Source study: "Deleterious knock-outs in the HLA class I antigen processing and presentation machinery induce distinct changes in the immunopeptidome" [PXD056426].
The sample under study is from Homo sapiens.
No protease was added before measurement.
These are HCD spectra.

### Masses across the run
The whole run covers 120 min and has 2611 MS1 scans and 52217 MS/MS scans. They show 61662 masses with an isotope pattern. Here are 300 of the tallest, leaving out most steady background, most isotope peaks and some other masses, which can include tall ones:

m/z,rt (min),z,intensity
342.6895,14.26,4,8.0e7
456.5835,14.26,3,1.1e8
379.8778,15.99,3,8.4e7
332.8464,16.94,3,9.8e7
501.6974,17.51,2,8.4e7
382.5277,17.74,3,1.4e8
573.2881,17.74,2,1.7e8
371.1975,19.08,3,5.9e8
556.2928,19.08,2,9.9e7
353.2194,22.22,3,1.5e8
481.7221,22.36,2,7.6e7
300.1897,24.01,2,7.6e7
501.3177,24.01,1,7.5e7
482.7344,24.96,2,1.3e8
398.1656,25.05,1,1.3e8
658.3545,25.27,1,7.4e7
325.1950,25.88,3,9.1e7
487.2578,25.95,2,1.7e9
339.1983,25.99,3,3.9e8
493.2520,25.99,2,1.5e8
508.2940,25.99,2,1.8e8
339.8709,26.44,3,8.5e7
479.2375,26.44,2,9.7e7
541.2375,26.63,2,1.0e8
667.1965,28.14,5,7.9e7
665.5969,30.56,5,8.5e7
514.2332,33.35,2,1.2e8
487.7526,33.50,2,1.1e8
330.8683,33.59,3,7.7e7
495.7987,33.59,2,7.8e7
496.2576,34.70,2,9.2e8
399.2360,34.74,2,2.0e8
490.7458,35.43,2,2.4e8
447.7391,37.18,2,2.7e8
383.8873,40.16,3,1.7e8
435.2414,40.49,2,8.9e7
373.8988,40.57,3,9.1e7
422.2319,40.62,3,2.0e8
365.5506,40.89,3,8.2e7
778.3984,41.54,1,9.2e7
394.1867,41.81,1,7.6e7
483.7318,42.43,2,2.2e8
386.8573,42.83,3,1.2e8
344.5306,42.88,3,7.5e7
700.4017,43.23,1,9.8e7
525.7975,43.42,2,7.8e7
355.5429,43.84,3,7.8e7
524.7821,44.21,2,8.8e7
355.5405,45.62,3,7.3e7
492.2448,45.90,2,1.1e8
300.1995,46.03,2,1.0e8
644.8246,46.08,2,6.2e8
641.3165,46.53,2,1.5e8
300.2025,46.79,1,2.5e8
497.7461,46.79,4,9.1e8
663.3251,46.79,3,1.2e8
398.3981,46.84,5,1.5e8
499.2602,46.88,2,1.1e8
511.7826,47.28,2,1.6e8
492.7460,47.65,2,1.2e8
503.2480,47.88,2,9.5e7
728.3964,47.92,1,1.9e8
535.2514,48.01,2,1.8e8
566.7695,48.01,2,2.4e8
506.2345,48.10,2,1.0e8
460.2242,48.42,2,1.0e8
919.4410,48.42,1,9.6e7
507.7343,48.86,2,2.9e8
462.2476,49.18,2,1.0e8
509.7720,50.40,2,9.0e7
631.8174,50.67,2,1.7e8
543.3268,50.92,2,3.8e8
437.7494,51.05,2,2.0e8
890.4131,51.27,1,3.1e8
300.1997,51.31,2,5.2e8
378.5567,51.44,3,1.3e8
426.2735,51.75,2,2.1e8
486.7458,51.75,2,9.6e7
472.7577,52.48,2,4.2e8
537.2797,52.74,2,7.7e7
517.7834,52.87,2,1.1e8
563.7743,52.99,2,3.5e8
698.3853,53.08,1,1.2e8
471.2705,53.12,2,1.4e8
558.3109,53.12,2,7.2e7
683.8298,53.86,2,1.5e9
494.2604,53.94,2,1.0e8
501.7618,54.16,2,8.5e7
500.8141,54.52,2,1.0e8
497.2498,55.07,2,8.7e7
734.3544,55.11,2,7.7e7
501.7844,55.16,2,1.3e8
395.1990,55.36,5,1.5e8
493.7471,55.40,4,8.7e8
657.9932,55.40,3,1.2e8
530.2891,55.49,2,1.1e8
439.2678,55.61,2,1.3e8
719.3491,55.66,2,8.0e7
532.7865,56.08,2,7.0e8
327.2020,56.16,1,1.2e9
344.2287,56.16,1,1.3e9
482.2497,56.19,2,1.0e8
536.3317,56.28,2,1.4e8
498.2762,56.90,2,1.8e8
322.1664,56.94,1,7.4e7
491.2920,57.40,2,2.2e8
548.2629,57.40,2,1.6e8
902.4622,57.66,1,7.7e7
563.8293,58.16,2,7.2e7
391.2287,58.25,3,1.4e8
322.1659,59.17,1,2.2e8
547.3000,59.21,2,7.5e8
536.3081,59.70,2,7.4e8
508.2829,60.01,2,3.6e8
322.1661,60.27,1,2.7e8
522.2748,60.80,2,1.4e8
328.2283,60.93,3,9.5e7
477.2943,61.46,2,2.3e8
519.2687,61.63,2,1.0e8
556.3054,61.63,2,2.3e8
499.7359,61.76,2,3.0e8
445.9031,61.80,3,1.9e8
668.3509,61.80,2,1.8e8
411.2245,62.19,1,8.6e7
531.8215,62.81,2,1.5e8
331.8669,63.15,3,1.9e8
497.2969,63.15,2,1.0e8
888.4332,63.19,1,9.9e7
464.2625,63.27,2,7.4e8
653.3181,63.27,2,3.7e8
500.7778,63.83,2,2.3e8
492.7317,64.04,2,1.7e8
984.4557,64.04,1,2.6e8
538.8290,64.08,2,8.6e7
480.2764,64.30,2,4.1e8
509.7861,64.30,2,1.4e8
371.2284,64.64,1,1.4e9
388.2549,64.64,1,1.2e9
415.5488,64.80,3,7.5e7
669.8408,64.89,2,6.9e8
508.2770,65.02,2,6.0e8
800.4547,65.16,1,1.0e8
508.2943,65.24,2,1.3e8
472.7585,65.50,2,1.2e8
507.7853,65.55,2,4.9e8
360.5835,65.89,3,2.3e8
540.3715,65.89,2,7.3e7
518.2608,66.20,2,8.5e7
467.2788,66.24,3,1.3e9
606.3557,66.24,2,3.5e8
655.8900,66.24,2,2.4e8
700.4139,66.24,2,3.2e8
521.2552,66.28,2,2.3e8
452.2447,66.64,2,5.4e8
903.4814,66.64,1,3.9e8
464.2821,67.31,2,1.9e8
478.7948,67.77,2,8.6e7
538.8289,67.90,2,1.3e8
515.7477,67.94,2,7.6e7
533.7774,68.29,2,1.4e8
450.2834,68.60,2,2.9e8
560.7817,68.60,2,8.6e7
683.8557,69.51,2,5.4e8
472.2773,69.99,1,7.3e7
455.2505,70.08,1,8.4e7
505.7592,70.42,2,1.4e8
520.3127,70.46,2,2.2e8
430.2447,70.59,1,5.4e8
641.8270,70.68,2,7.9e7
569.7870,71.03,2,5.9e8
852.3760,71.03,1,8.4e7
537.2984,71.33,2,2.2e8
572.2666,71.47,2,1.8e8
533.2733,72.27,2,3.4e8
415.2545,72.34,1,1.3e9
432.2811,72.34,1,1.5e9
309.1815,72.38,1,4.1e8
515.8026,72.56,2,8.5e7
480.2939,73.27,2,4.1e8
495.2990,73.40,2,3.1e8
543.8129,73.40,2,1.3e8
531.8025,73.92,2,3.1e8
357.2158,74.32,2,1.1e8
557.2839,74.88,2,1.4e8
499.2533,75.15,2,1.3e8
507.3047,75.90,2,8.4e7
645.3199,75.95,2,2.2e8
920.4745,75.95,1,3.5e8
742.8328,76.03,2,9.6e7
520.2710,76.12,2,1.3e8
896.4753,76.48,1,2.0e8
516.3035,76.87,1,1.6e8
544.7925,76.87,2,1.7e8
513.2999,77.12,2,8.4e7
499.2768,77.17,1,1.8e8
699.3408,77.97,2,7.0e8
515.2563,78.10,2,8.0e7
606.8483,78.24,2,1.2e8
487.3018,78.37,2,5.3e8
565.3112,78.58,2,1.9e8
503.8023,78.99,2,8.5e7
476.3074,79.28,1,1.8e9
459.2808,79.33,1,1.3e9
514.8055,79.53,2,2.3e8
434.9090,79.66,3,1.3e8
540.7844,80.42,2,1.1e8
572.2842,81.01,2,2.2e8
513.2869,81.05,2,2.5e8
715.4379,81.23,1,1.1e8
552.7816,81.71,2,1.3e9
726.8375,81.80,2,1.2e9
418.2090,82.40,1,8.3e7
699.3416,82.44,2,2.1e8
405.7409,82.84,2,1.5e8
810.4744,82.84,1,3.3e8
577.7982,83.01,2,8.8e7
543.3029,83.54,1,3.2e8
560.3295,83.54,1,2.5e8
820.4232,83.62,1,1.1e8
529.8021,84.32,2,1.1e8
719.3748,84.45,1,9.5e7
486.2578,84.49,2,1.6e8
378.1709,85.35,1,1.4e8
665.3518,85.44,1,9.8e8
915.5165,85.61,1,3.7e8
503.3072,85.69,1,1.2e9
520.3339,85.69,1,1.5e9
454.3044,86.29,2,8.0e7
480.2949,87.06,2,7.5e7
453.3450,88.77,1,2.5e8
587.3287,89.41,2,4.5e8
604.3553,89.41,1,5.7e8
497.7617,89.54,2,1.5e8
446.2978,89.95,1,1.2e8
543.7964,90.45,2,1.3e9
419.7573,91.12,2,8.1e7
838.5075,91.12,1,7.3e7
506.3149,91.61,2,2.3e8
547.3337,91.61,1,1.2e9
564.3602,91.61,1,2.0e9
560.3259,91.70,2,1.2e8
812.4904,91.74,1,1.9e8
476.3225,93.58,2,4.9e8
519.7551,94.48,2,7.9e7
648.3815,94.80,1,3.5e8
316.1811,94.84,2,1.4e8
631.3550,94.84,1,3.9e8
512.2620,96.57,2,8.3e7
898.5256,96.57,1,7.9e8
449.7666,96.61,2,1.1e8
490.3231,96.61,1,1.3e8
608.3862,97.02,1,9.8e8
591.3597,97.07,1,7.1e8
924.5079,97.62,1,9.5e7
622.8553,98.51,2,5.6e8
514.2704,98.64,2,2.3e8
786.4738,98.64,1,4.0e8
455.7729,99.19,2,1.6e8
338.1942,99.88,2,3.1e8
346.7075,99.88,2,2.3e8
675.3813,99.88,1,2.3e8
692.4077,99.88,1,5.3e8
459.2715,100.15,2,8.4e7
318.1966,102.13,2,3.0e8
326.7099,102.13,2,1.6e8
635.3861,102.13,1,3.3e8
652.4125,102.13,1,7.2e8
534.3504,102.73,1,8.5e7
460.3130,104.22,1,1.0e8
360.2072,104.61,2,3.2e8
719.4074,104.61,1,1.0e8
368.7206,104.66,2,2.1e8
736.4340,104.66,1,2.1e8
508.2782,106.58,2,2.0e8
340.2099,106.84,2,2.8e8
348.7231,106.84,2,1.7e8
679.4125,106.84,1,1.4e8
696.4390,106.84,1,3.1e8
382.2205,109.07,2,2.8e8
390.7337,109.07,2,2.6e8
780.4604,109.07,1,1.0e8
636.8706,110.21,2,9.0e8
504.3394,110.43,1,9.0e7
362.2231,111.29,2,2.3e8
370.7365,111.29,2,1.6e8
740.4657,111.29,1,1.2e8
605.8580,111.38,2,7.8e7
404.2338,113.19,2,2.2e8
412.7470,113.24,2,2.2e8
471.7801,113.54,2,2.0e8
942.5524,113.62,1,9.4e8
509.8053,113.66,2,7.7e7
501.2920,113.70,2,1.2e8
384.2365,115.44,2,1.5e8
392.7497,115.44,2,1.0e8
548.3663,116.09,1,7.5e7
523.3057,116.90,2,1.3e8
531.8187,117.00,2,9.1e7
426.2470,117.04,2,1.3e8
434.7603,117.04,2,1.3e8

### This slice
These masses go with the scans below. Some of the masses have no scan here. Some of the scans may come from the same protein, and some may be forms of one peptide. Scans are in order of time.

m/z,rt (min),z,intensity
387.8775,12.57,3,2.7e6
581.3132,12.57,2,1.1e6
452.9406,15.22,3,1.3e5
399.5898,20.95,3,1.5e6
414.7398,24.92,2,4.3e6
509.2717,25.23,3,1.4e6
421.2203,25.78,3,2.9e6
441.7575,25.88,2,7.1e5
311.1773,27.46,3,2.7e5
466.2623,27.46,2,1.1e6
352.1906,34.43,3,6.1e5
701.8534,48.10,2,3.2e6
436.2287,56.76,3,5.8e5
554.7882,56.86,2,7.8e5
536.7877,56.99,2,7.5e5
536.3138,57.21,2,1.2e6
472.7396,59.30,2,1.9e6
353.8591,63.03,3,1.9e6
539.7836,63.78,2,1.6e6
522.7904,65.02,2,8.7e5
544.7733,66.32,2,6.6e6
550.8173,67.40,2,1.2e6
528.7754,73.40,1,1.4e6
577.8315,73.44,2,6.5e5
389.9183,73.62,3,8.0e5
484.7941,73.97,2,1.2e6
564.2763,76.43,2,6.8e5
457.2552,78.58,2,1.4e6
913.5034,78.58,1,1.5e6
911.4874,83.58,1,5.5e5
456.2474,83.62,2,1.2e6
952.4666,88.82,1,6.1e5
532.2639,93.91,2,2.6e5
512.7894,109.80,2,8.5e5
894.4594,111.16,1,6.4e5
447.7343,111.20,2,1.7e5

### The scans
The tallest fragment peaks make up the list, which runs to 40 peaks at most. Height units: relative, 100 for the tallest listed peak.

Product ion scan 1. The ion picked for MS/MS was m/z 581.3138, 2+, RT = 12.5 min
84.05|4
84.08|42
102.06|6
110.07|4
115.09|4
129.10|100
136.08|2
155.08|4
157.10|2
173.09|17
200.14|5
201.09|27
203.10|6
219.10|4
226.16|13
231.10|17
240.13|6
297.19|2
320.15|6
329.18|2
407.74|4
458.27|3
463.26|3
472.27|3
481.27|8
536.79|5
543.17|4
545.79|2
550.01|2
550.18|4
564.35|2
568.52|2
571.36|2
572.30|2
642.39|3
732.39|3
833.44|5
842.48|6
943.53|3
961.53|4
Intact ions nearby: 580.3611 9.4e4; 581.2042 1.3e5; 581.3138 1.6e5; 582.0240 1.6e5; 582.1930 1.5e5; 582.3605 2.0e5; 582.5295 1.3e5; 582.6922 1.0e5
Ion assignments: 219.10 -> y(2) +EA; 320.15 -> y(3) +T; 732.39 -> y(7); 833.44 -> y(8) +T; 961.53 -> y(9) +K; 481.27 -> y(9)++; 545.79 -> y(10)++ +E; 201.09 -> b(2) +AE; 329.18 -> b(3) +K; 842.48 -> b(8); 943.53 -> b(9) +T; 472.27 -> b(9)++; 536.79 -> b(10)++ +E; 463.26 -> b(9)-H2O++; 173.09 -> a(2); 572.30 -> prec-H2O++; 84.05 -> imm(E-H2O); 84.08 -> imm(K-NH3); 102.06 -> imm(E)
Assignment: AEKTKQGVTEA
Confidence: 0.99
Competing matches: none in contention

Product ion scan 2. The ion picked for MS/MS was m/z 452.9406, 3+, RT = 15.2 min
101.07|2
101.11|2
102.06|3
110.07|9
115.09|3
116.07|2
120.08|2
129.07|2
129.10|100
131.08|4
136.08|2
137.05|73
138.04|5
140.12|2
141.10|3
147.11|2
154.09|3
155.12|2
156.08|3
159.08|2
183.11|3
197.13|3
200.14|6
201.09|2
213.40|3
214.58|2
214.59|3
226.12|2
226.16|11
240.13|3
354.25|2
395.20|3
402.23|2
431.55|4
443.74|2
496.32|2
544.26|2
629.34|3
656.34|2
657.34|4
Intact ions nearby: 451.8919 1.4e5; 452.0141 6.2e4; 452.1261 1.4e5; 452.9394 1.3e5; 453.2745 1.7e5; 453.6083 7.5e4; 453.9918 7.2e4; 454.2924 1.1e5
Ion assignments: none made
Assignment: no reliable match

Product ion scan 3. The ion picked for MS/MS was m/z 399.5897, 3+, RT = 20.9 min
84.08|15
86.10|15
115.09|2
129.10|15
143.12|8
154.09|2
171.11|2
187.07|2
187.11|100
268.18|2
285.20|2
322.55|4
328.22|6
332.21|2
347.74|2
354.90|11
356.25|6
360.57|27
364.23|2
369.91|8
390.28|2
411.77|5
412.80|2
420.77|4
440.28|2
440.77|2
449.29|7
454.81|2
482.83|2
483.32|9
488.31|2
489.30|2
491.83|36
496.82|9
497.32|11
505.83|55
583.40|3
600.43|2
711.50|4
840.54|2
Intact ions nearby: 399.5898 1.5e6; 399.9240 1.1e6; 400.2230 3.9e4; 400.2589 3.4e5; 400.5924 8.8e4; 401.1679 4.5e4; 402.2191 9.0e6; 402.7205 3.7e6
Ion assignments: 187.11 -> y(2) +PA; 285.20 -> b(2) +KR; 583.40 -> b(5) +KGL; 711.50 -> b(6) +K; 356.25 -> b(6)++; 840.54 -> b(7) +E; 420.77 -> b(7)++; 449.29 -> b(8)++ +G; 505.83 -> b(9)++ +I; 268.18 -> b(2)-NH3; 347.74 -> b(6)-NH3++; 411.77 -> b(7)-H2O++; 440.28 -> b(8)-H2O++; 440.77 -> b(8)-NH3++; 496.82 -> b(9)-H2O++; 497.32 -> b(9)-NH3++; 143.12 -> internal-GL-CO; 171.11 -> internal-GL; 187.07 -> internal-EG; 84.08 -> imm(K-NH3); 86.10 -> imm(L/I)
Assignment: KRKGLKEGIPA
Confidence: 0.95
Competing matches: none in contention

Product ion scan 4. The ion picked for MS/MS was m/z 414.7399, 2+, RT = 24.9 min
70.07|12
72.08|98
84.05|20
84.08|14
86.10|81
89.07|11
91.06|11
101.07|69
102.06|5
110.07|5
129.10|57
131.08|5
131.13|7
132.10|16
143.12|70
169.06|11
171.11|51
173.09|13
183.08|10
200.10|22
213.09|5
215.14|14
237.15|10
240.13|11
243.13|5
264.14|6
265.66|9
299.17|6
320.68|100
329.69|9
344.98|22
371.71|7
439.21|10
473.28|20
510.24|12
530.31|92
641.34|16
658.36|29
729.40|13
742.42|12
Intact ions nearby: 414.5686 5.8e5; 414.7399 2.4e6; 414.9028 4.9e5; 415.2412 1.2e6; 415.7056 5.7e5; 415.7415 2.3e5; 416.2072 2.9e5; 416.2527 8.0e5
Ion assignments: 132.10 -> y(1) +L; 473.28 -> y(5); 237.15 -> y(5)++; 530.31 -> y(6) +G; 265.66 -> y(6)++; 658.36 -> y(7) +Q; 329.69 -> y(7)++; 729.40 -> y(8) +A; 171.11 -> b(2) +VA; 299.17 -> b(3) +Q; 641.34 -> y(7)-NH3; 143.12 -> a(2); 200.10 -> internal-AQ; 72.08 -> imm(V); 84.05 -> imm(Q-NH3); 86.10 -> imm(L/I); 101.07 -> imm(Q)
Assignment: VAQGGGRAL
Confidence: 0.99
Competing matches: none in contention

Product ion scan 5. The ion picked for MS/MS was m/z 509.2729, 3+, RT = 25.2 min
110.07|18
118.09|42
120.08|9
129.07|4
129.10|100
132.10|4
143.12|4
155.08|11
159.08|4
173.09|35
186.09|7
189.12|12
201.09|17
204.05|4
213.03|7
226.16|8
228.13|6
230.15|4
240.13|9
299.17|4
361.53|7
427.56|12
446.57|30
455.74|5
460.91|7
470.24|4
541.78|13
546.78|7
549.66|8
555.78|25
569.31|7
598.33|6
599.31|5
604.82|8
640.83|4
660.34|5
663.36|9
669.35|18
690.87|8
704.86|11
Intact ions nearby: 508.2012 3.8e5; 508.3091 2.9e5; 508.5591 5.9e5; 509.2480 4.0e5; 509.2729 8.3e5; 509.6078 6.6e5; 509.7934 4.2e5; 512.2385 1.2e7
Ion assignments: 118.09 -> y(1) +V; 189.12 -> y(2) +A; 599.31 -> y(12)++; 663.36 -> y(13)++ +K; 201.09 -> b(2) +AE; 555.78 -> b(10)++; 640.83 -> b(12)++ +LG; 669.35 -> b(13)++ +G; 704.86 -> b(14)++ +A; 228.13 -> y(3)-H2O; 546.78 -> b(10)-H2O++; 660.34 -> b(13)-H2O++; 173.09 -> a(2); 129.07 -> internal-GA; 159.08 -> internal-AS; 186.09 -> internal-GGA; 230.15 -> internal-KT; 299.17 -> internal-LGGA; 110.07 -> imm(H)
Assignment: AEKTKEQASHLGGAV
Confidence: 0.90
Competing matches: none in contention

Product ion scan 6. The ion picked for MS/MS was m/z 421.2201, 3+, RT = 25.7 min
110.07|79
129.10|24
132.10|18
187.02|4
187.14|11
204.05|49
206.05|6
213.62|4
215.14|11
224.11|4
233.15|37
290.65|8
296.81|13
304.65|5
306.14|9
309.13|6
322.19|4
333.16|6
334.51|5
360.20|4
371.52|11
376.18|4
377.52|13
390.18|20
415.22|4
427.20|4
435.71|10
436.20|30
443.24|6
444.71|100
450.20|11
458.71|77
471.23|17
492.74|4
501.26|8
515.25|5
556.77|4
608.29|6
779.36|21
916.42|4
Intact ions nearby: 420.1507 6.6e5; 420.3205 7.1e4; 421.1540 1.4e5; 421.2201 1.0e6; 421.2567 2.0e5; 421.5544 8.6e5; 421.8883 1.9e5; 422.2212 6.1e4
Ion assignments: 132.10 -> y(1) +L; 233.15 -> y(2) +T; 471.23 -> b(4); 608.29 -> b(5) +H; 304.65 -> b(5)++; 333.16 -> b(6)++ +G; 779.36 -> b(7) +N; 390.18 -> b(7)++; 916.42 -> b(8) +H; 458.71 -> b(8)++; 515.25 -> b(9)++ +I; 215.14 -> y(2)-H2O; 450.20 -> b(8)-NH3++; 556.77 -> b(10)-H2O++; 443.24 -> a(4); 415.22 -> prec-H2O+++; 309.13 -> internal-HGN; 110.07 -> imm(H)
Assignment: REGQHGNHITL
Confidence: 0.99
Competing matches: none in contention

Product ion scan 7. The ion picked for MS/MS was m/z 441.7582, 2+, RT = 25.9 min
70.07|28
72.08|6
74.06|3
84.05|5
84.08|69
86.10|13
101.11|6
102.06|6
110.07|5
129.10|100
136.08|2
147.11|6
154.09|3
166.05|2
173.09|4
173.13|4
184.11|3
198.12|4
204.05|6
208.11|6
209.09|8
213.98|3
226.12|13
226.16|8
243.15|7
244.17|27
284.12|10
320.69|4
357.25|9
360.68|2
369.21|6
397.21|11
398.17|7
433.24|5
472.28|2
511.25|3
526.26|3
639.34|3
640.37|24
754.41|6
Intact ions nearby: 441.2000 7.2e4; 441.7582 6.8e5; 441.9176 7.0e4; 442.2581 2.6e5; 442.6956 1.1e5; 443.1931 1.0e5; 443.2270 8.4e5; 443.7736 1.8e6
Ion assignments: 147.11 -> y(1) +K; 244.17 -> y(2) +P; 357.25 -> y(3) +L; 472.28 -> y(4) +D; 640.37 -> y(6) +PA; 320.69 -> y(6)++; 754.41 -> y(7) +N; 243.15 -> b(2) +KN; 526.26 -> b(5) +PAD; 639.34 -> b(6) +L; 129.10 -> y(1)-H2O; 226.16 -> y(2)-H2O; 226.12 -> b(2)-NH3; 101.11 -> a(1); 433.24 -> prec-NH3++; 284.12 -> internal-PAD; 397.21 -> internal-PADL; 398.17 -> internal-NPAD; 70.07 -> imm(P); 84.08 -> imm(K-NH3); 86.10 -> imm(L/I)
Assignment: KNPADLPK
Confidence: 0.99
Competing matches: none in contention

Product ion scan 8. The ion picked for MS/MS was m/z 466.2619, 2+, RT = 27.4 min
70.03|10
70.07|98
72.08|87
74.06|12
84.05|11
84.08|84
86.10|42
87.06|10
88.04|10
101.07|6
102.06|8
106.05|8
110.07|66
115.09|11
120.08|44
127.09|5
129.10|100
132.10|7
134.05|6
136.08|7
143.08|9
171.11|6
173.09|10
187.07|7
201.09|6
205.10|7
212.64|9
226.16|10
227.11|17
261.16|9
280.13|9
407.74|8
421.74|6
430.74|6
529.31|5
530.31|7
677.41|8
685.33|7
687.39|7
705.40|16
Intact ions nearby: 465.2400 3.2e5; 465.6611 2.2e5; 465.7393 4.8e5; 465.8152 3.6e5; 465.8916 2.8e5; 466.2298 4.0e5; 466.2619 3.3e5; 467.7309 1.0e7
Ion assignments: 227.11 -> y(2) +HA; 212.64 -> b(4)++; 261.16 -> b(5)++ +P; 705.40 -> b(7) +PS; 421.74 -> b(8)++ +H; 687.39 -> b(7)-H2O; 677.41 -> a(7); 70.07 -> imm(P); 86.10 -> imm(L/I); 110.07 -> imm(H)
Assignment: RLGPPPSHA
Confidence: 0.98
Competing matches: none in contention

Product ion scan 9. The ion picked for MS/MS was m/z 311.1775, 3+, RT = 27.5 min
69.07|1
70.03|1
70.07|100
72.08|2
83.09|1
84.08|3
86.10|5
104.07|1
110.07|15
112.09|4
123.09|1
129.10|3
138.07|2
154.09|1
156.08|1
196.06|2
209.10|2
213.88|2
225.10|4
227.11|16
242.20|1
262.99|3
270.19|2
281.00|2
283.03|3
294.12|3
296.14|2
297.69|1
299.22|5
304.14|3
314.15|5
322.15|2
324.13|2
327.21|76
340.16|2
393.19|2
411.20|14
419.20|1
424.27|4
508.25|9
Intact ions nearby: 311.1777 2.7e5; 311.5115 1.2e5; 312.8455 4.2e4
Ion assignments: 227.11 -> y(2) +HA; 314.15 -> y(3) +S; 411.20 -> y(4) +P; 508.25 -> y(5) +P; 270.19 -> b(2) +RL; 327.21 -> b(3) +G; 424.27 -> b(4) +P; 209.10 -> y(2)-H2O; 296.14 -> y(3)-H2O; 393.19 -> y(4)-H2O; 242.20 -> a(2); 299.22 -> a(3); 225.10 -> internal-SH; 304.14 -> internal-PSH-H2O; 322.15 -> internal-PSH; 419.20 -> internal-PPSH; 70.07 -> imm(P); 86.10 -> imm(L/I); 110.07 -> imm(H); 112.09 -> imm(R-NH3)
Assignment: RLGPPPSHA
Confidence: 0.99
Competing matches: none in contention

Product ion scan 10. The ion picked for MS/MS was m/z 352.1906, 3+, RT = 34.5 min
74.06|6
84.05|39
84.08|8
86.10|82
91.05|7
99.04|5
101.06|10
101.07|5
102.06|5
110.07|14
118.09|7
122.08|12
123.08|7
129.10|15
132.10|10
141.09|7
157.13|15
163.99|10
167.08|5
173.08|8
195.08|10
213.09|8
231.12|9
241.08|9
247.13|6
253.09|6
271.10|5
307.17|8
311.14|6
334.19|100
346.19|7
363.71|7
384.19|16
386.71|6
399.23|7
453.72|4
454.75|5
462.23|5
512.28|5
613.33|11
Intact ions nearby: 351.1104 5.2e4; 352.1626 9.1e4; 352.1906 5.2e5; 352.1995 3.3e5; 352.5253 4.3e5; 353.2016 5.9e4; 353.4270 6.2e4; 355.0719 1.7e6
Ion assignments: 132.10 -> y(1) +L; 247.13 -> y(2) +D; 384.19 -> y(3) +H; 512.28 -> y(4) +K; 613.33 -> y(5) +T; 307.17 -> y(5)++; 363.71 -> y(6)++ +L; 399.23 -> y(7)++ +A; 462.23 -> b(8)++; 454.75 -> y(8)-H2O++; 241.08 -> b(2)-NH3; 311.14 -> b(3)-H2O; 453.72 -> b(8)-NH3++; 101.07 -> a(1); 346.19 -> prec-H2O+++; 74.06 -> imm(T); 84.05 -> imm(E-H2O); 84.08 -> imm(K-NH3); 86.10 -> imm(L/I); 102.06 -> imm(E); 110.07 -> imm(H)
Assignment: QEALTKHDL
Confidence: 0.99
Competing matches: none in contention

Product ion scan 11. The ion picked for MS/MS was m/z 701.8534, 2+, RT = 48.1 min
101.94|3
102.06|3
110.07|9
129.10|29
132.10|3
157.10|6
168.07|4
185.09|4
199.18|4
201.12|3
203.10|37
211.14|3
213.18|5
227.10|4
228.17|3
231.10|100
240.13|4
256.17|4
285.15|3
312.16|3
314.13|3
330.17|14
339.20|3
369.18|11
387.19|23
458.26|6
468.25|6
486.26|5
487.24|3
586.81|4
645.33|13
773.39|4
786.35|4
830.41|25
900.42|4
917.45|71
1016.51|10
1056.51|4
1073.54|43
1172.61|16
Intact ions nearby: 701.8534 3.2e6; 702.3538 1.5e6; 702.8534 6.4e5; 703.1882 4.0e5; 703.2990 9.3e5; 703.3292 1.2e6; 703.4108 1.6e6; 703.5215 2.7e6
Ion assignments: 132.10 -> y(1) +L; 645.33 -> y(6); 773.39 -> y(7) +Q; 830.41 -> y(8) +G; 917.45 -> y(9) +S; 1016.51 -> y(10) +V; 1073.54 -> y(11) +G; 1172.61 -> y(12) +V; 586.81 -> y(12)++; 231.10 -> b(2) +TE; 330.17 -> b(3) +V; 387.19 -> b(4) +G; 486.26 -> b(5) +V; 900.42 -> y(9)-NH3; 1056.51 -> y(11)-NH3; 312.16 -> b(3)-H2O; 369.18 -> b(4)-H2O; 468.25 -> b(5)-H2O; 203.10 -> a(2); 458.26 -> a(5); 129.10 -> internal-VG-CO; 157.10 -> internal-VG; 256.17 -> internal-VGV; 102.06 -> imm(E)
Assignment: TEVGVSGQGRDNAL
Confidence: 0.99
Competing matches: none in contention

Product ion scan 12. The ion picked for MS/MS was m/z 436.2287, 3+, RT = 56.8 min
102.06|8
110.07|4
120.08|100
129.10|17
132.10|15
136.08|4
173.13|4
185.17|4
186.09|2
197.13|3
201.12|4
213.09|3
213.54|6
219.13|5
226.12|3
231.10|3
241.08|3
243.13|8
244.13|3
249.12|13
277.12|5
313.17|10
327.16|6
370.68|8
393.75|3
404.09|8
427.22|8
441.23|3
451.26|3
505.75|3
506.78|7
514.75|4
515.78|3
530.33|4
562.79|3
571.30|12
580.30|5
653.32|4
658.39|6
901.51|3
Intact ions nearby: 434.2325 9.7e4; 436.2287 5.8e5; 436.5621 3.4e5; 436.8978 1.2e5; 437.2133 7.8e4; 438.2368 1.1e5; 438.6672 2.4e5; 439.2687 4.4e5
Ion assignments: 132.10 -> y(1) +L; 530.33 -> y(4) +RIE; 658.39 -> y(5) +Q; 393.75 -> y(6)++ +K; 901.51 -> y(7) +D; 451.26 -> y(7)++; 515.78 -> y(8)++ +E; 580.30 -> y(9)++ +E; 277.12 -> b(2) +FE; 243.13 -> y(2)-H2O; 506.78 -> y(8)-H2O++; 571.30 -> y(9)-H2O++; 249.12 -> a(2); 244.13 -> internal-DK; 102.06 -> imm(E); 120.08 -> imm(F)
Assignment: FEEDKQRIEL
Confidence: 0.99
Competing matches: none in contention

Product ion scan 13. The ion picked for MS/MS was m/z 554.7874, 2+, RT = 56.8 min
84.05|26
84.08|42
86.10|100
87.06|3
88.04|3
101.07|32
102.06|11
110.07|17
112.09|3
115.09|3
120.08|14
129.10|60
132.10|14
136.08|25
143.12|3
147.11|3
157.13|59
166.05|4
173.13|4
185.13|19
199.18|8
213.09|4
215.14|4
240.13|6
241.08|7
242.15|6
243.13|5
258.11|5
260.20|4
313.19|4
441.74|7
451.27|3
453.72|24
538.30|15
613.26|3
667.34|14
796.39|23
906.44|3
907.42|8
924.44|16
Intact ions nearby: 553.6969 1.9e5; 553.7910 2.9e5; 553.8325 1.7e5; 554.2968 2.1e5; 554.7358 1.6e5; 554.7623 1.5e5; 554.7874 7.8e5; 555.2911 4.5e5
Ion assignments: 132.10 -> y(1) +L; 451.27 -> y(3) +RY; 538.30 -> y(4) +S; 667.34 -> y(5) +E; 796.39 -> y(6) +E; 924.44 -> y(7) +Q; 185.13 -> b(2) +AL; 313.19 -> b(3) +Q; 906.44 -> y(7)-H2O; 907.42 -> y(7)-NH3; 453.72 -> y(7)-H2O++; 157.13 -> a(2); 242.15 -> internal-LQ; 258.11 -> internal-QE; 84.05 -> imm(E-H2O); 86.10 -> imm(L/I); 101.07 -> imm(Q); 102.06 -> imm(E); 112.09 -> imm(R-NH3); 136.08 -> imm(Y)
Assignment: ALQEESRYL
Confidence: 0.99
Competing matches: none in contention

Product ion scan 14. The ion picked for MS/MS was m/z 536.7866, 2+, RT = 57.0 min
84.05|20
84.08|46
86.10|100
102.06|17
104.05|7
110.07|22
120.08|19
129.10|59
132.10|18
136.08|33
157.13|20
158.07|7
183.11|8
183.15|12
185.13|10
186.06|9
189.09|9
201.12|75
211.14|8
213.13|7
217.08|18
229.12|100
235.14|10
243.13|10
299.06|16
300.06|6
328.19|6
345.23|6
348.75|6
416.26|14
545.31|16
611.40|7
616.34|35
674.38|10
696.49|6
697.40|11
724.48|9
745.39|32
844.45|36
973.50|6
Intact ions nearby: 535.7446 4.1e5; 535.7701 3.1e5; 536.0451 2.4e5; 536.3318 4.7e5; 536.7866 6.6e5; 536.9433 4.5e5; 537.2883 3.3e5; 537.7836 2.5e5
Ion assignments: 132.10 -> y(1) +L; 345.23 -> y(3) +GR; 416.26 -> y(4) +A; 545.31 -> y(5) +E; 616.34 -> y(6) +A; 745.39 -> y(7) +E; 844.45 -> y(8) +V; 973.50 -> y(9) +E; 229.12 -> b(2) +VE; 328.19 -> b(3) +V; 201.12 -> a(2); 84.05 -> imm(E-H2O); 86.10 -> imm(L/I); 102.06 -> imm(E)
Assignment: VEVEAEAGRL
Confidence: 0.99
Competing matches: none in contention

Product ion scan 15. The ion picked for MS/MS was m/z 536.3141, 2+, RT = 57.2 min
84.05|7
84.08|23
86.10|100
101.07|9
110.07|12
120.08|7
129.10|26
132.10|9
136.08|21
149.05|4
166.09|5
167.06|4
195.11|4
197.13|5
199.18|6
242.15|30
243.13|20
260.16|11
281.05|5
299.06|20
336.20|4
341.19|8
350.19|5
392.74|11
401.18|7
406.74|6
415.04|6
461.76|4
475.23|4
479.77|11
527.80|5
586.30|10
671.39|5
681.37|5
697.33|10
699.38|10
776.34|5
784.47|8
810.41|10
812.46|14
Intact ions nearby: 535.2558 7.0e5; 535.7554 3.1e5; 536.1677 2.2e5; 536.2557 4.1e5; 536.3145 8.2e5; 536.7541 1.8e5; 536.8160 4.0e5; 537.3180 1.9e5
Ion assignments: 132.10 -> y(1) +L; 260.16 -> y(2) +Q; 401.18 -> b(3) +RED; 586.30 -> b(5) +GK; 699.38 -> b(6) +I; 350.19 -> b(6)++; 812.46 -> b(7) +I; 406.74 -> b(7)++; 242.15 -> y(2)-H2O; 243.13 -> y(2)-NH3; 681.37 -> b(6)-H2O; 341.19 -> b(6)-H2O++; 461.76 -> b(8)-H2O++; 671.39 -> a(6); 784.47 -> a(7); 527.80 -> prec-NH3++; 84.05 -> imm(E-H2O); 84.08 -> imm(K-NH3); 86.10 -> imm(L/I); 101.07 -> imm(Q)
Assignment: REDGKIIQL
Confidence: 0.80
Competing matches: TGRAEALIQL (0.20)

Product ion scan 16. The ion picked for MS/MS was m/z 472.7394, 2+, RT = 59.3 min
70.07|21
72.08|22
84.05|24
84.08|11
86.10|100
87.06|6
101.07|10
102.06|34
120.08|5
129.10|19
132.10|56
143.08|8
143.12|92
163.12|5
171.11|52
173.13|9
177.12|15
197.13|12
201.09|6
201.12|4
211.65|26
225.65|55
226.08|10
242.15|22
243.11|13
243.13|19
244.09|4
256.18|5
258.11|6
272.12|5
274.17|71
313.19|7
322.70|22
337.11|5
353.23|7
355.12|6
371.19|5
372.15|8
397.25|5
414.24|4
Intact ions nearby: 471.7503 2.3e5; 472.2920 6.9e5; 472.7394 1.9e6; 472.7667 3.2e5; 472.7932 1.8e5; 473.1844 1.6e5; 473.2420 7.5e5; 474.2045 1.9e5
Ion assignments: 132.10 -> y(1) +L; 171.11 -> b(2) +GL; 242.15 -> b(3) +A; 313.19 -> b(4) +A; 243.13 -> y(2)-H2O; 371.19 -> y(3)-H2O; 143.12 -> a(2); 143.08 -> internal-AA; 201.09 -> internal-AE; 226.08 -> internal-EN-H2O; 243.11 -> internal-NQ; 244.09 -> internal-EN; 258.11 -> internal-QE; 272.12 -> internal-AAE; 372.15 -> internal-ENQ; 84.05 -> imm(E-H2O); 86.10 -> imm(L/I); 87.06 -> imm(N); 101.07 -> imm(Q); 102.06 -> imm(E)
Assignment: GLAAENQEL
Confidence: 0.70
Competing matches: anything else (0.30)

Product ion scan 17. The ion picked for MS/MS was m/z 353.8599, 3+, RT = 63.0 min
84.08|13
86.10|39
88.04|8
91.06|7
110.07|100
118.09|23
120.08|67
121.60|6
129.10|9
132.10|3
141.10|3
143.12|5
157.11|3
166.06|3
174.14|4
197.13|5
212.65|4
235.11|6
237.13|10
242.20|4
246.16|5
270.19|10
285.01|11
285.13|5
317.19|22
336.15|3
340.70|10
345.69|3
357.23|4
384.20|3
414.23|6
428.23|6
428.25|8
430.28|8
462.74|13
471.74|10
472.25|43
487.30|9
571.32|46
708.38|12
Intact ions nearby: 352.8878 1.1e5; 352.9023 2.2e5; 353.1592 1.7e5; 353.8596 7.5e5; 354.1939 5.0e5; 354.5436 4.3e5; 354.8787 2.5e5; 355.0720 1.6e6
Ion assignments: 118.09 -> y(1) +V; 270.19 -> b(2) +RI; 357.23 -> b(3) +S; 472.25 -> b(4) +D; 571.32 -> b(5) +V; 708.38 -> b(6) +H; 428.23 -> b(7)++ +F; 471.74 -> b(8)++ +S; 345.69 -> b(6)-H2O++; 462.74 -> b(8)-H2O++; 242.20 -> a(2); 235.11 -> internal-FS; 237.13 -> internal-VH; 285.13 -> internal-HF; 384.20 -> internal-VHF; 86.10 -> imm(L/I); 88.04 -> imm(D); 110.07 -> imm(H); 120.08 -> imm(F)
Assignment: RISDVHFSV
Confidence: 0.99
Competing matches: none in contention

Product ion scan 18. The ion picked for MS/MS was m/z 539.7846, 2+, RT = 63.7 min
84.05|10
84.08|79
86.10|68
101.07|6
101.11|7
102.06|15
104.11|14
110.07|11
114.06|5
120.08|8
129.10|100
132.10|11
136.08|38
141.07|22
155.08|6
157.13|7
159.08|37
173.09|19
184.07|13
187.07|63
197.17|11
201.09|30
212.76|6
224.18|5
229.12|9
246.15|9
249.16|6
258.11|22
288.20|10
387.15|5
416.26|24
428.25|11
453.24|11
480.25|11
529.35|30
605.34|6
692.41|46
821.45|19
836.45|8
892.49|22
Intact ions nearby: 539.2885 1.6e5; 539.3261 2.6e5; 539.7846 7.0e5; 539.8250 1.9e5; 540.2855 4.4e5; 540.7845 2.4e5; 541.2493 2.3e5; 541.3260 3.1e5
Ion assignments: 132.10 -> y(1) +L; 288.20 -> y(2) +R; 416.26 -> y(3) +Q; 529.35 -> y(4) +I; 692.41 -> y(5) +Y; 821.45 -> y(6) +E; 892.49 -> y(7) +A; 187.07 -> b(2) +GE; 258.11 -> b(3) +A; 387.15 -> b(4) +E; 159.08 -> a(2); 173.09 -> internal-EA-CO; 201.09 -> internal-EA; 84.05 -> imm(E-H2O); 86.10 -> imm(L/I); 101.07 -> imm(Q); 102.06 -> imm(E); 136.08 -> imm(Y)
Assignment: GEAEYIQRL
Confidence: 0.99
Competing matches: none in contention

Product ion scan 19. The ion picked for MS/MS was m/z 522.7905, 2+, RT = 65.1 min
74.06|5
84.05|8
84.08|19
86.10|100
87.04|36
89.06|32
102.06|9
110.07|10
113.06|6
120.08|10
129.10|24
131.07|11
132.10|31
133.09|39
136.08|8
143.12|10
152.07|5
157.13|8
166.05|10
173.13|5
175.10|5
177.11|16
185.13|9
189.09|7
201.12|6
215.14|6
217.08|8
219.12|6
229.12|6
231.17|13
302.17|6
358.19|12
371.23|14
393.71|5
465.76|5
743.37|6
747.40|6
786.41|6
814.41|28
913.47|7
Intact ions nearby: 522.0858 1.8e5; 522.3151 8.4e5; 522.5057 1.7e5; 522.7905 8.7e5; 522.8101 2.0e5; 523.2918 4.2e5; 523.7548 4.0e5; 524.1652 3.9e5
Ion assignments: 132.10 -> y(1) +L; 231.17 -> y(2) +V; 217.08 -> b(2) +SE; 743.37 -> b(6); 814.41 -> b(7) +A; 913.47 -> b(8) +V; 189.09 -> a(2); 786.41 -> a(7); 84.05 -> imm(E-H2O); 86.10 -> imm(L/I); 102.06 -> imm(E)
Assignment: SEERQLAVL
Confidence: 0.98
Competing matches: none in contention

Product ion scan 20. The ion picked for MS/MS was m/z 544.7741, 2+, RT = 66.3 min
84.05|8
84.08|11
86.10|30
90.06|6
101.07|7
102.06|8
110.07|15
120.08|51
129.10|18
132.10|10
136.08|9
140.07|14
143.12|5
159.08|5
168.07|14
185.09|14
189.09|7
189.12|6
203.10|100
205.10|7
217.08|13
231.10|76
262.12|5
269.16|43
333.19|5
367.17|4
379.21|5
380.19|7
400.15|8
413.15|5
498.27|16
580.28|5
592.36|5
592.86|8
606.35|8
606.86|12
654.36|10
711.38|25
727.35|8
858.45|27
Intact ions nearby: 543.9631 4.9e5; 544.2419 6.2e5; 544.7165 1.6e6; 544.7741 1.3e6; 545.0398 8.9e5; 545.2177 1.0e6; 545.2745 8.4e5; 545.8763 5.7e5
Ion assignments: 132.10 -> y(1) +L; 269.16 -> y(2) +H; 498.27 -> y(4) +TQ; 654.36 -> y(6) +GV; 711.38 -> y(7) +G; 858.45 -> y(8) +F; 231.10 -> b(2) +TE; 379.21 -> y(3)-H2O; 380.19 -> y(3)-NH3; 203.10 -> a(2); 205.10 -> internal-FG; 262.12 -> internal-FGG; 367.17 -> internal-TQH; 84.05 -> imm(E-H2O); 86.10 -> imm(L/I); 101.07 -> imm(Q); 102.06 -> imm(E); 110.07 -> imm(H); 120.08 -> imm(F)
Assignment: TEFGGVTQHL
Confidence: 0.99
Competing matches: none in contention

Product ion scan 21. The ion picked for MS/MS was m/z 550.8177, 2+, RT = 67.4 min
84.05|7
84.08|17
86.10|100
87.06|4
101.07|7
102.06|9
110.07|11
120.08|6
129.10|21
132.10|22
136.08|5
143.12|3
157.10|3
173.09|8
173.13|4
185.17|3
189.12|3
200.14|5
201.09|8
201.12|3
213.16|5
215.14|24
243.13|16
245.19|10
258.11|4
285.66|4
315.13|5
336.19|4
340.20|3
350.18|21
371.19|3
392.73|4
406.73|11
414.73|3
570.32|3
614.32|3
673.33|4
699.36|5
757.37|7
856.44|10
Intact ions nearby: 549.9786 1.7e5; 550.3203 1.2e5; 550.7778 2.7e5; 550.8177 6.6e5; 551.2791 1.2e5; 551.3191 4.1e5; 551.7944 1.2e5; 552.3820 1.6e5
Ion assignments: 132.10 -> y(1) +L; 245.19 -> y(2) +L; 243.13 -> b(2) +LE; 371.19 -> b(3) +Q; 757.37 -> b(6) +EKE; 856.44 -> b(7) +V; 215.14 -> a(2); 185.17 -> internal-VL-CO; 213.16 -> internal-VL; 258.11 -> internal-EQ; 84.05 -> imm(E-H2O); 84.08 -> imm(K-NH3); 86.10 -> imm(L/I); 101.07 -> imm(Q); 102.06 -> imm(E)
Assignment: LEQEKEVLL
Confidence: 0.98
Competing matches: none in contention

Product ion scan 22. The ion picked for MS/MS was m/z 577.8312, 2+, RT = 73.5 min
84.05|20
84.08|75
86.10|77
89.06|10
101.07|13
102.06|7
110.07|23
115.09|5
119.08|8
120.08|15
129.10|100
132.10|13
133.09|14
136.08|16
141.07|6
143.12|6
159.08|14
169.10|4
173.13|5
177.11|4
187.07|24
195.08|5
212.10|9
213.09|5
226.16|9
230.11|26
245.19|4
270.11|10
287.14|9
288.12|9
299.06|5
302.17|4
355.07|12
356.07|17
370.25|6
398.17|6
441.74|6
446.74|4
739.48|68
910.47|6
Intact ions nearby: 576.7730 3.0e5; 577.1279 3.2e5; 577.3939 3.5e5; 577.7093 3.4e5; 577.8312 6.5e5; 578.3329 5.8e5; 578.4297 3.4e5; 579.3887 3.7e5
Ion assignments: 132.10 -> y(1) +L; 245.19 -> y(2) +L; 739.48 -> y(6); 370.25 -> y(6)++; 187.07 -> b(2) +GE; 288.12 -> b(3) +T; 910.47 -> b(8); 270.11 -> b(3)-H2O; 398.17 -> b(4)-H2O; 446.74 -> b(8)-H2O++; 159.08 -> a(2); 84.05 -> imm(E-H2O); 86.10 -> imm(L/I); 101.07 -> imm(Q); 102.06 -> imm(E)
Assignment: GETQPQRLLL
Confidence: 0.99
Competing matches: none in contention

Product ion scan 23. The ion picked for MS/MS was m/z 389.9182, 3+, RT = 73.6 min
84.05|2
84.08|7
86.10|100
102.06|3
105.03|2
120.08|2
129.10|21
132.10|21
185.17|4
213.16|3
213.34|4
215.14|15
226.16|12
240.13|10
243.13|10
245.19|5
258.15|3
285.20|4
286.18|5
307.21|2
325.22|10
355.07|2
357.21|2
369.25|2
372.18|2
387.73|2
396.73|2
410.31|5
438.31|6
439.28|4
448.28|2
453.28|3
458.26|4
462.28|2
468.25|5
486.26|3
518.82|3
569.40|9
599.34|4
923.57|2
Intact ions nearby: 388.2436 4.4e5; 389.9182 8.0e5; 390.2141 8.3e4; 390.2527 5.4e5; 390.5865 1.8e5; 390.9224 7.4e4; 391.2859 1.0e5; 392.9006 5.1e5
Ion assignments: 132.10 -> y(1) +L; 245.19 -> y(2) +I; 569.40 -> y(5) +PKV; 285.20 -> y(5)++; 243.13 -> b(2) +LE; 372.18 -> b(3) +E; 599.34 -> b(5) +KV; 923.57 -> b(8) +PKV; 462.28 -> b(8)++; 518.82 -> b(9)++ +I; 453.28 -> b(8)-H2O++; 215.14 -> a(2); 185.17 -> internal-VI-CO; 213.16 -> internal-VI; 226.16 -> internal-PK; 240.13 -> internal-EK-H2O; 258.15 -> internal-EK; 325.22 -> internal-KVP; 357.21 -> internal-EKV; 438.31 -> internal-PKVI; 486.26 -> internal-EEKV; 84.05 -> imm(E-H2O); 84.08 -> imm(K-NH3); 86.10 -> imm(L/I); 102.06 -> imm(E)
Assignment: LEEKVPKVIL
Confidence: 0.99
Competing matches: none in contention

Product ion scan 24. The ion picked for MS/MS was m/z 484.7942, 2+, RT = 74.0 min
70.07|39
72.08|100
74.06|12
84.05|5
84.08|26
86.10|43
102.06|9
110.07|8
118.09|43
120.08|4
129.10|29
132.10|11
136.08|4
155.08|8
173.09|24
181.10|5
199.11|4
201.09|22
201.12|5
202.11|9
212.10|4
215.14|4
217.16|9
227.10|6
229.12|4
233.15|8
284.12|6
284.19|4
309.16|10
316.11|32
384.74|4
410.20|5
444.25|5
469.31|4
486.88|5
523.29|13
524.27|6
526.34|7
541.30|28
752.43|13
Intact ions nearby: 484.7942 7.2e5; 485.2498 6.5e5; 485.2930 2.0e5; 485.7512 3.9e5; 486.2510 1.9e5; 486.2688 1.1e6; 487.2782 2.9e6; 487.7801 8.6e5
Ion assignments: 118.09 -> y(1) +V; 217.16 -> y(2) +V; 469.31 -> b(4); 526.34 -> b(5) +G; 752.43 -> b(7) +PE; 155.08 -> internal-GP; 199.11 -> internal-PE-CO; 201.12 -> internal-EV-CO; 227.10 -> internal-PE; 229.12 -> internal-EV; 284.12 -> internal-GPE; 70.07 -> imm(P); 72.08 -> imm(V); 84.05 -> imm(E-H2O); 84.08 -> imm(K-NH3); 86.10 -> imm(L/I); 102.06 -> imm(E)
Assignment: KINIGPEVV
Confidence: 0.99
Competing matches: none in contention

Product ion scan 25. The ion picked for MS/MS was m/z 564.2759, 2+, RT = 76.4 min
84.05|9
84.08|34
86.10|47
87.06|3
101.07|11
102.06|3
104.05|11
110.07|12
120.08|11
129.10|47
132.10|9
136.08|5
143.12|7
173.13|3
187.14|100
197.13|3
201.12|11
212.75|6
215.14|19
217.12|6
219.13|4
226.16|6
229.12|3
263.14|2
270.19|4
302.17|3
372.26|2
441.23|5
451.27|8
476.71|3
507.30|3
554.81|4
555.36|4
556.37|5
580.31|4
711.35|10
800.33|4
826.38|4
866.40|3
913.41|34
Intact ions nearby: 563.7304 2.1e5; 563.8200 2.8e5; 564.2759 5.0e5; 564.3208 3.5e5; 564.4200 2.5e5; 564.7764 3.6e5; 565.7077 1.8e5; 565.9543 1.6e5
Ion assignments: 132.10 -> y(1) +L; 451.27 -> y(3) +YR; 580.31 -> y(4) +E; 711.35 -> y(5) +M; 826.38 -> y(6) +D; 913.41 -> y(7) +S; 215.14 -> b(2) +TL; 302.17 -> b(3) +S; 270.19 -> y(2)-H2O; 197.13 -> b(2)-H2O; 187.14 -> a(2); 173.13 -> internal-LS-CO; 201.12 -> internal-LS; 84.05 -> imm(E-H2O); 86.10 -> imm(L/I); 102.06 -> imm(E); 104.05 -> imm(M); 136.08 -> imm(Y)
Assignment: TLSDMEYRL
Confidence: 0.99
Competing matches: none in contention

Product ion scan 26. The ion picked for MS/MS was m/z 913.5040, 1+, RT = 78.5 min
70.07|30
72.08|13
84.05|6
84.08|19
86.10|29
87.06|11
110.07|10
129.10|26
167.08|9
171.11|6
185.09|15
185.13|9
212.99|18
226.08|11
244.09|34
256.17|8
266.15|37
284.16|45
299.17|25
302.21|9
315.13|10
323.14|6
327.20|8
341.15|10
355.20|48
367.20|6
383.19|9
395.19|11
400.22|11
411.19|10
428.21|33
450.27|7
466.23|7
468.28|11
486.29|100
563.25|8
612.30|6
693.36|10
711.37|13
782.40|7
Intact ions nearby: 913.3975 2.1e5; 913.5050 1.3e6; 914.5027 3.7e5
Ion assignments: 302.21 -> y(3) +VAL; 486.29 -> y(5) +PS; 185.13 -> b(2) +LA; 299.17 -> b(3) +N; 428.21 -> b(4) +E; 612.30 -> b(6) +PS; 711.37 -> b(7) +V; 782.40 -> b(8) +A; 468.28 -> y(5)-H2O; 411.19 -> b(4)-NH3; 693.36 -> b(7)-H2O; 400.22 -> a(4); 167.08 -> internal-PS-H2O; 171.11 -> internal-VA; 185.09 -> internal-PS; 226.08 -> internal-NE-H2O; 244.09 -> internal-NE; 266.15 -> internal-PSV-H2O; 284.16 -> internal-PSV; 315.13 -> internal-ANE; 323.14 -> internal-NEP-H2O; 341.15 -> internal-NEP; 355.20 -> internal-PSVA; 70.07 -> imm(P); 72.08 -> imm(V); 84.05 -> imm(E-H2O); 86.10 -> imm(L/I); 87.06 -> imm(N)
Assignment: LANEPSVAL
Confidence: 0.99
Competing matches: none in contention

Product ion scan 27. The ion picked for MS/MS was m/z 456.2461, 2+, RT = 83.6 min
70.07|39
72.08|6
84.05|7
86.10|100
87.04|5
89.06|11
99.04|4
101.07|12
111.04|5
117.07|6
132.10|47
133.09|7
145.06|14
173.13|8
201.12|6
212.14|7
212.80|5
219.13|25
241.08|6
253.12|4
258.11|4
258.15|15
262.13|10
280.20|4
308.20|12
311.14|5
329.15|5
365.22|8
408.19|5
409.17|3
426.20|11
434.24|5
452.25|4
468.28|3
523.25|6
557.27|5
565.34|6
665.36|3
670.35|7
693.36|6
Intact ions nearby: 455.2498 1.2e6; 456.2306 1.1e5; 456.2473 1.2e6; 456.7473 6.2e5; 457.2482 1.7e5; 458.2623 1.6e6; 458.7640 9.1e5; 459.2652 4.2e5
Ion assignments: 132.10 -> y(1) +L; 219.13 -> y(2) +S; 258.11 -> b(2) +QE; 329.15 -> b(3) +A; 426.20 -> b(4) +P; 523.25 -> b(5) +P; 693.36 -> b(7) +LG; 201.12 -> y(2)-H2O; 258.15 -> y(3)-H2O; 468.28 -> y(5)-H2O; 565.34 -> y(6)-H2O; 241.08 -> b(2)-NH3; 311.14 -> b(3)-H2O; 408.19 -> b(4)-H2O; 409.17 -> b(4)-NH3; 101.07 -> a(1); 665.36 -> a(7); 117.07 -> internal-GS-CO; 145.06 -> internal-GS; 308.20 -> internal-PPL; 365.22 -> internal-PPLG; 452.25 -> internal-PPLGS; 70.07 -> imm(P); 84.05 -> imm(E-H2O); 86.10 -> imm(L/I)
Assignment: QEAPPLGSL
Confidence: 0.99
Competing matches: none in contention

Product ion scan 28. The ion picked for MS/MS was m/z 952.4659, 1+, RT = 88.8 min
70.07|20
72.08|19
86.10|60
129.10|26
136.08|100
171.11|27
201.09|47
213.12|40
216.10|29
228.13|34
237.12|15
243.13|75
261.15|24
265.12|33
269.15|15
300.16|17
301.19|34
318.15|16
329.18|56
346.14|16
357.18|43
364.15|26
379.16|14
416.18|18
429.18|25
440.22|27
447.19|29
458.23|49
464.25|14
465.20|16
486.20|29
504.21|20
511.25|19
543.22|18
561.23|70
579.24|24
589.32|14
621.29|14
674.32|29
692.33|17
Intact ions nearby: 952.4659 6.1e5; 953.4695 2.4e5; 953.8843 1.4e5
Ion assignments: 261.15 -> y(2) +EL; 589.32 -> y(6); 201.09 -> b(2) +EA; 364.15 -> b(3) +Y; 465.20 -> b(4) +T; 579.24 -> b(6) +GG; 692.33 -> b(7) +L; 243.13 -> y(2)-H2O; 447.19 -> b(4)-H2O; 504.21 -> b(5)-H2O; 561.23 -> b(6)-H2O; 674.32 -> b(7)-H2O; 216.10 -> internal-TGG; 228.13 -> internal-GGL; 300.16 -> internal-GLE; 329.18 -> internal-TGGL; 357.18 -> internal-GGLE; 379.16 -> internal-YTGG; 86.10 -> imm(L/I); 136.08 -> imm(Y)
Assignment: EAYTGGLEL
Confidence: 0.99
Competing matches: none in contention

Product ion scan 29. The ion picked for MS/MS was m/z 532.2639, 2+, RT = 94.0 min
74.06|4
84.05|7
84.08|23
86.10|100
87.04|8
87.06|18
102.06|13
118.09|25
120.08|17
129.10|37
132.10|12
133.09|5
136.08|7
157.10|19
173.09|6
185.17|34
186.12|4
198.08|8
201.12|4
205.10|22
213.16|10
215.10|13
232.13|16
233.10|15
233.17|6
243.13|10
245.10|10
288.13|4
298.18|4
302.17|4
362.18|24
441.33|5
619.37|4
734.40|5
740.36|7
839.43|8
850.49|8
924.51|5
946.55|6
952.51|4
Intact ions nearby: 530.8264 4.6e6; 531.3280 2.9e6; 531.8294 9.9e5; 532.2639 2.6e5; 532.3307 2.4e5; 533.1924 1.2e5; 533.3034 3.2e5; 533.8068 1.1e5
Ion assignments: 118.09 -> y(1) +V; 362.18 -> y(3) +PM[Oxidation]; 233.10 -> b(2) +TM; 201.12 -> y(2)-CH4SO; 298.18 -> y(3)-CH4SO; 74.06 -> a(1); 205.10 -> a(2); 84.05 -> imm(E-H2O); 86.10 -> imm(L/I); 87.06 -> imm(N); 102.06 -> imm(E)
Assignment: TMIEINPM[Oxidation]V
Confidence: 0.90
Competing matches: none in contention

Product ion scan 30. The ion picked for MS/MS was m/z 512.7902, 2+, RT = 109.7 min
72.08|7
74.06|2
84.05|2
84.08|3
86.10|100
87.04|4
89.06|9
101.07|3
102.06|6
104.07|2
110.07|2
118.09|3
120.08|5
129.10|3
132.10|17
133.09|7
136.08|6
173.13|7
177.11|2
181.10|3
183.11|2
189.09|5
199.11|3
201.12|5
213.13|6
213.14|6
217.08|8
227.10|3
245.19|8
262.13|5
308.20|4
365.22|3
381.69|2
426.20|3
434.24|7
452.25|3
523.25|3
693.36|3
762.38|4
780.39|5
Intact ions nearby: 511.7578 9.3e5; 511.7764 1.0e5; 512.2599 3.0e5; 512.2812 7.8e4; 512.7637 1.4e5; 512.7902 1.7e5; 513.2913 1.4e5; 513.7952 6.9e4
Compared with scan 27, the neutral mass is about 113.09 Da heavier. The peaks in common include that scan's b(4), b(5), b(7) and y(1).
Ion assignments: 132.10 -> y(1) +L; 245.19 -> y(2) +L; 426.20 -> b(4); 523.25 -> b(5) +P; 693.36 -> b(7) +LG; 780.39 -> b(8) +S; 762.38 -> b(8)-H2O; 101.07 -> a(1); 173.13 -> internal-SL-CO; 183.11 -> internal-SL-H2O; 201.12 -> internal-SL; 308.20 -> internal-PPL; 365.22 -> internal-PPLG; 452.25 -> internal-PPLGS; 84.05 -> imm(E-H2O); 86.10 -> imm(L/I); 102.06 -> imm(E)
Assignment: QEAPPLGSLL
Confidence: 0.85
Competing matches: LFDFLGSLL (0.15)

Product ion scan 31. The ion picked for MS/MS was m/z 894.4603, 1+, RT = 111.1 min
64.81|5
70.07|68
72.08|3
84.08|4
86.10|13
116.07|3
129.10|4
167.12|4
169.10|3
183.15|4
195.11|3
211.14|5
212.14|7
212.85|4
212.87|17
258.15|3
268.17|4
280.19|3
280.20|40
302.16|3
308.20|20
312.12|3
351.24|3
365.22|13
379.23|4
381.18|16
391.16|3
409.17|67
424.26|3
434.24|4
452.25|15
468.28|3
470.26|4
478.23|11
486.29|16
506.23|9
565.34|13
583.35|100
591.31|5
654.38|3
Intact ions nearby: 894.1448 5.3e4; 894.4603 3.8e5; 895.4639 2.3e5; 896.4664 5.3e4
Against scan 27, this peptide measures about 17.02 Da lighter. Shifted by that mass: scan 27's b(3) to 312.12, b(4) to 409.17, b(5) to 506.23.
Ion assignments: 486.29 -> y(5); 583.35 -> y(6) +P; 654.38 -> y(7) +A; 312.12 -> b(3) +[Gln->pyro-Glu]-QEA; 409.17 -> b(4) +P; 506.23 -> b(5) +P; 258.15 -> y(3)-H2O; 468.28 -> y(5)-H2O; 565.34 -> y(6)-H2O; 391.16 -> b(4)-H2O; 381.18 -> a(4); 478.23 -> a(5); 167.12 -> internal-PP-CO; 169.10 -> internal-AP; 183.15 -> internal-PL-CO; 195.11 -> internal-PP; 211.14 -> internal-PL; 268.17 -> internal-PLG; 308.20 -> internal-PPL; 365.22 -> internal-PPLG; 379.23 -> internal-APPL; 452.25 -> internal-PPLGS; 70.07 -> imm(P); 86.10 -> imm(L/I)
Assignment: [Gln->pyro-Glu]-QEAPPLGSL
Confidence: 0.99
Competing matches: none in contention

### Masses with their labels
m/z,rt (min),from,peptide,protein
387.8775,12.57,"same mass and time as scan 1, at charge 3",AEKTKQGVTEA,SNCB
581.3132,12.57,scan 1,AEKTKQGVTEA,SNCB
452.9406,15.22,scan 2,unassigned,-
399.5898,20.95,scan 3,KRKGLKEGIPA,EEF2
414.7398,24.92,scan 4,VAQGGGRAL,UNC45A
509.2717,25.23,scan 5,AEKTKEQASHLGGAV,SNCB
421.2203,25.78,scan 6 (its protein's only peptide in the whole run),REGQHGNHITL,CNTNAP3B (or a close relative) (rests on one peptide)
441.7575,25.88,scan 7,KNPADLPK,EEF2
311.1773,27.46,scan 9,RLGPPPSHA,PWWP3A
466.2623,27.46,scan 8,RLGPPPSHA,PWWP3A
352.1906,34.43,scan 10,QEALTKHDL,ESPL1
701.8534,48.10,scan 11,TEVGVSGQGRDNAL,UNC45A
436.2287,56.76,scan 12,FEEDKQRIEL,RRP7A (or a close relative)
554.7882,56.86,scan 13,ALQEESRYL,CREBZF
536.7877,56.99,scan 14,VEVEAEAGRL,TEDC2
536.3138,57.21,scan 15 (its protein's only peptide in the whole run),REDGKIIQL (uncertain),"TRPM3, if the peptide is right (rests on one peptide)"
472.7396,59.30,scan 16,GLAAENQEL (uncertain),"CREBZF, if the peptide is right"
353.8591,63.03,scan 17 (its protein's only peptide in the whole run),RISDVHFSV,CBX6 (rests on one peptide)
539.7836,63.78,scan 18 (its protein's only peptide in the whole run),GEAEYIQRL,MSANTD7 (rests on one peptide)
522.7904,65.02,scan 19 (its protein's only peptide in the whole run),SEERQLAVL,UBE3C (rests on one peptide)
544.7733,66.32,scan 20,TEFGGVTQHL,ESPL1
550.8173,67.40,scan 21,LEQEKEVLL,SAPCD2
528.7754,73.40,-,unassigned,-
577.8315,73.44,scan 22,GETQPQRLLL,MDC1
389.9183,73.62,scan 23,LEEKVPKVIL,MDC1
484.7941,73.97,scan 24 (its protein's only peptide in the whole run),KINIGPEVV,SHLD2 (rests on one peptide)
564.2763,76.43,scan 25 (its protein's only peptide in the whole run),TLSDMEYRL,POF1B (rests on one peptide)
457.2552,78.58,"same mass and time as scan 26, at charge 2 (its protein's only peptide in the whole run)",LANEPSVAL,BORCS8 (rests on one peptide)
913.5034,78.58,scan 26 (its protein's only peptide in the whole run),LANEPSVAL,BORCS8 (rests on one peptide)
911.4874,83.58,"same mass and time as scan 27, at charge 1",QEAPPLGSL,MAST4
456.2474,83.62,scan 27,QEAPPLGSL,MAST4
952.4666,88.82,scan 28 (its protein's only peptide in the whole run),EAYTGGLEL,PFKM (rests on one peptide)
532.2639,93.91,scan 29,TMIEINPM[Oxidation]V,SUCLA2
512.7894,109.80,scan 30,QEAPPLGSLL,MAST4
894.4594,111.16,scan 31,[Gln->pyro-Glu]-QEAPPLGSL,MAST4
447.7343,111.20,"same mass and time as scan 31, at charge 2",[Gln->pyro-Glu]-QEAPPLGSL,MAST4

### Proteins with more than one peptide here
- Scans 1 and 5: 2 peptides of Beta-synuclein (SNCB, Q16143). These scans cover residues 19-29 and 56-70 of its 134 residues.
- Scans 3 and 7: 2 peptides of Elongation factor 2 (EEF2, P13639). These scans cover residues 512-519 and 840-850 of its 858 residues.
- Scans 4 and 11: 2 peptides of Protein unc-45 homolog A (UNC45A, Q9H3U1). These scans cover residues 303-316 and 685-693 of its 944 residues.
- Scans 10 and 20: 2 peptides of Separin (ESPL1, Q14674). These scans cover residues 1062-1071 and 1989-1997 of its 2120 residues.
- Scans 22 and 23: 2 peptides of Mediator of DNA damage checkpoint protein 1 (MDC1, Q14676). These scans cover residues 155-164 and 933-942 of its 2089 residues.
- Scans 27, 30 and 31: 2 peptides of Microtubule-associated serine/threonine-protein kinase 4 (MAST4, O15021). These scans cover residues 1594-1603 of its 2623 residues.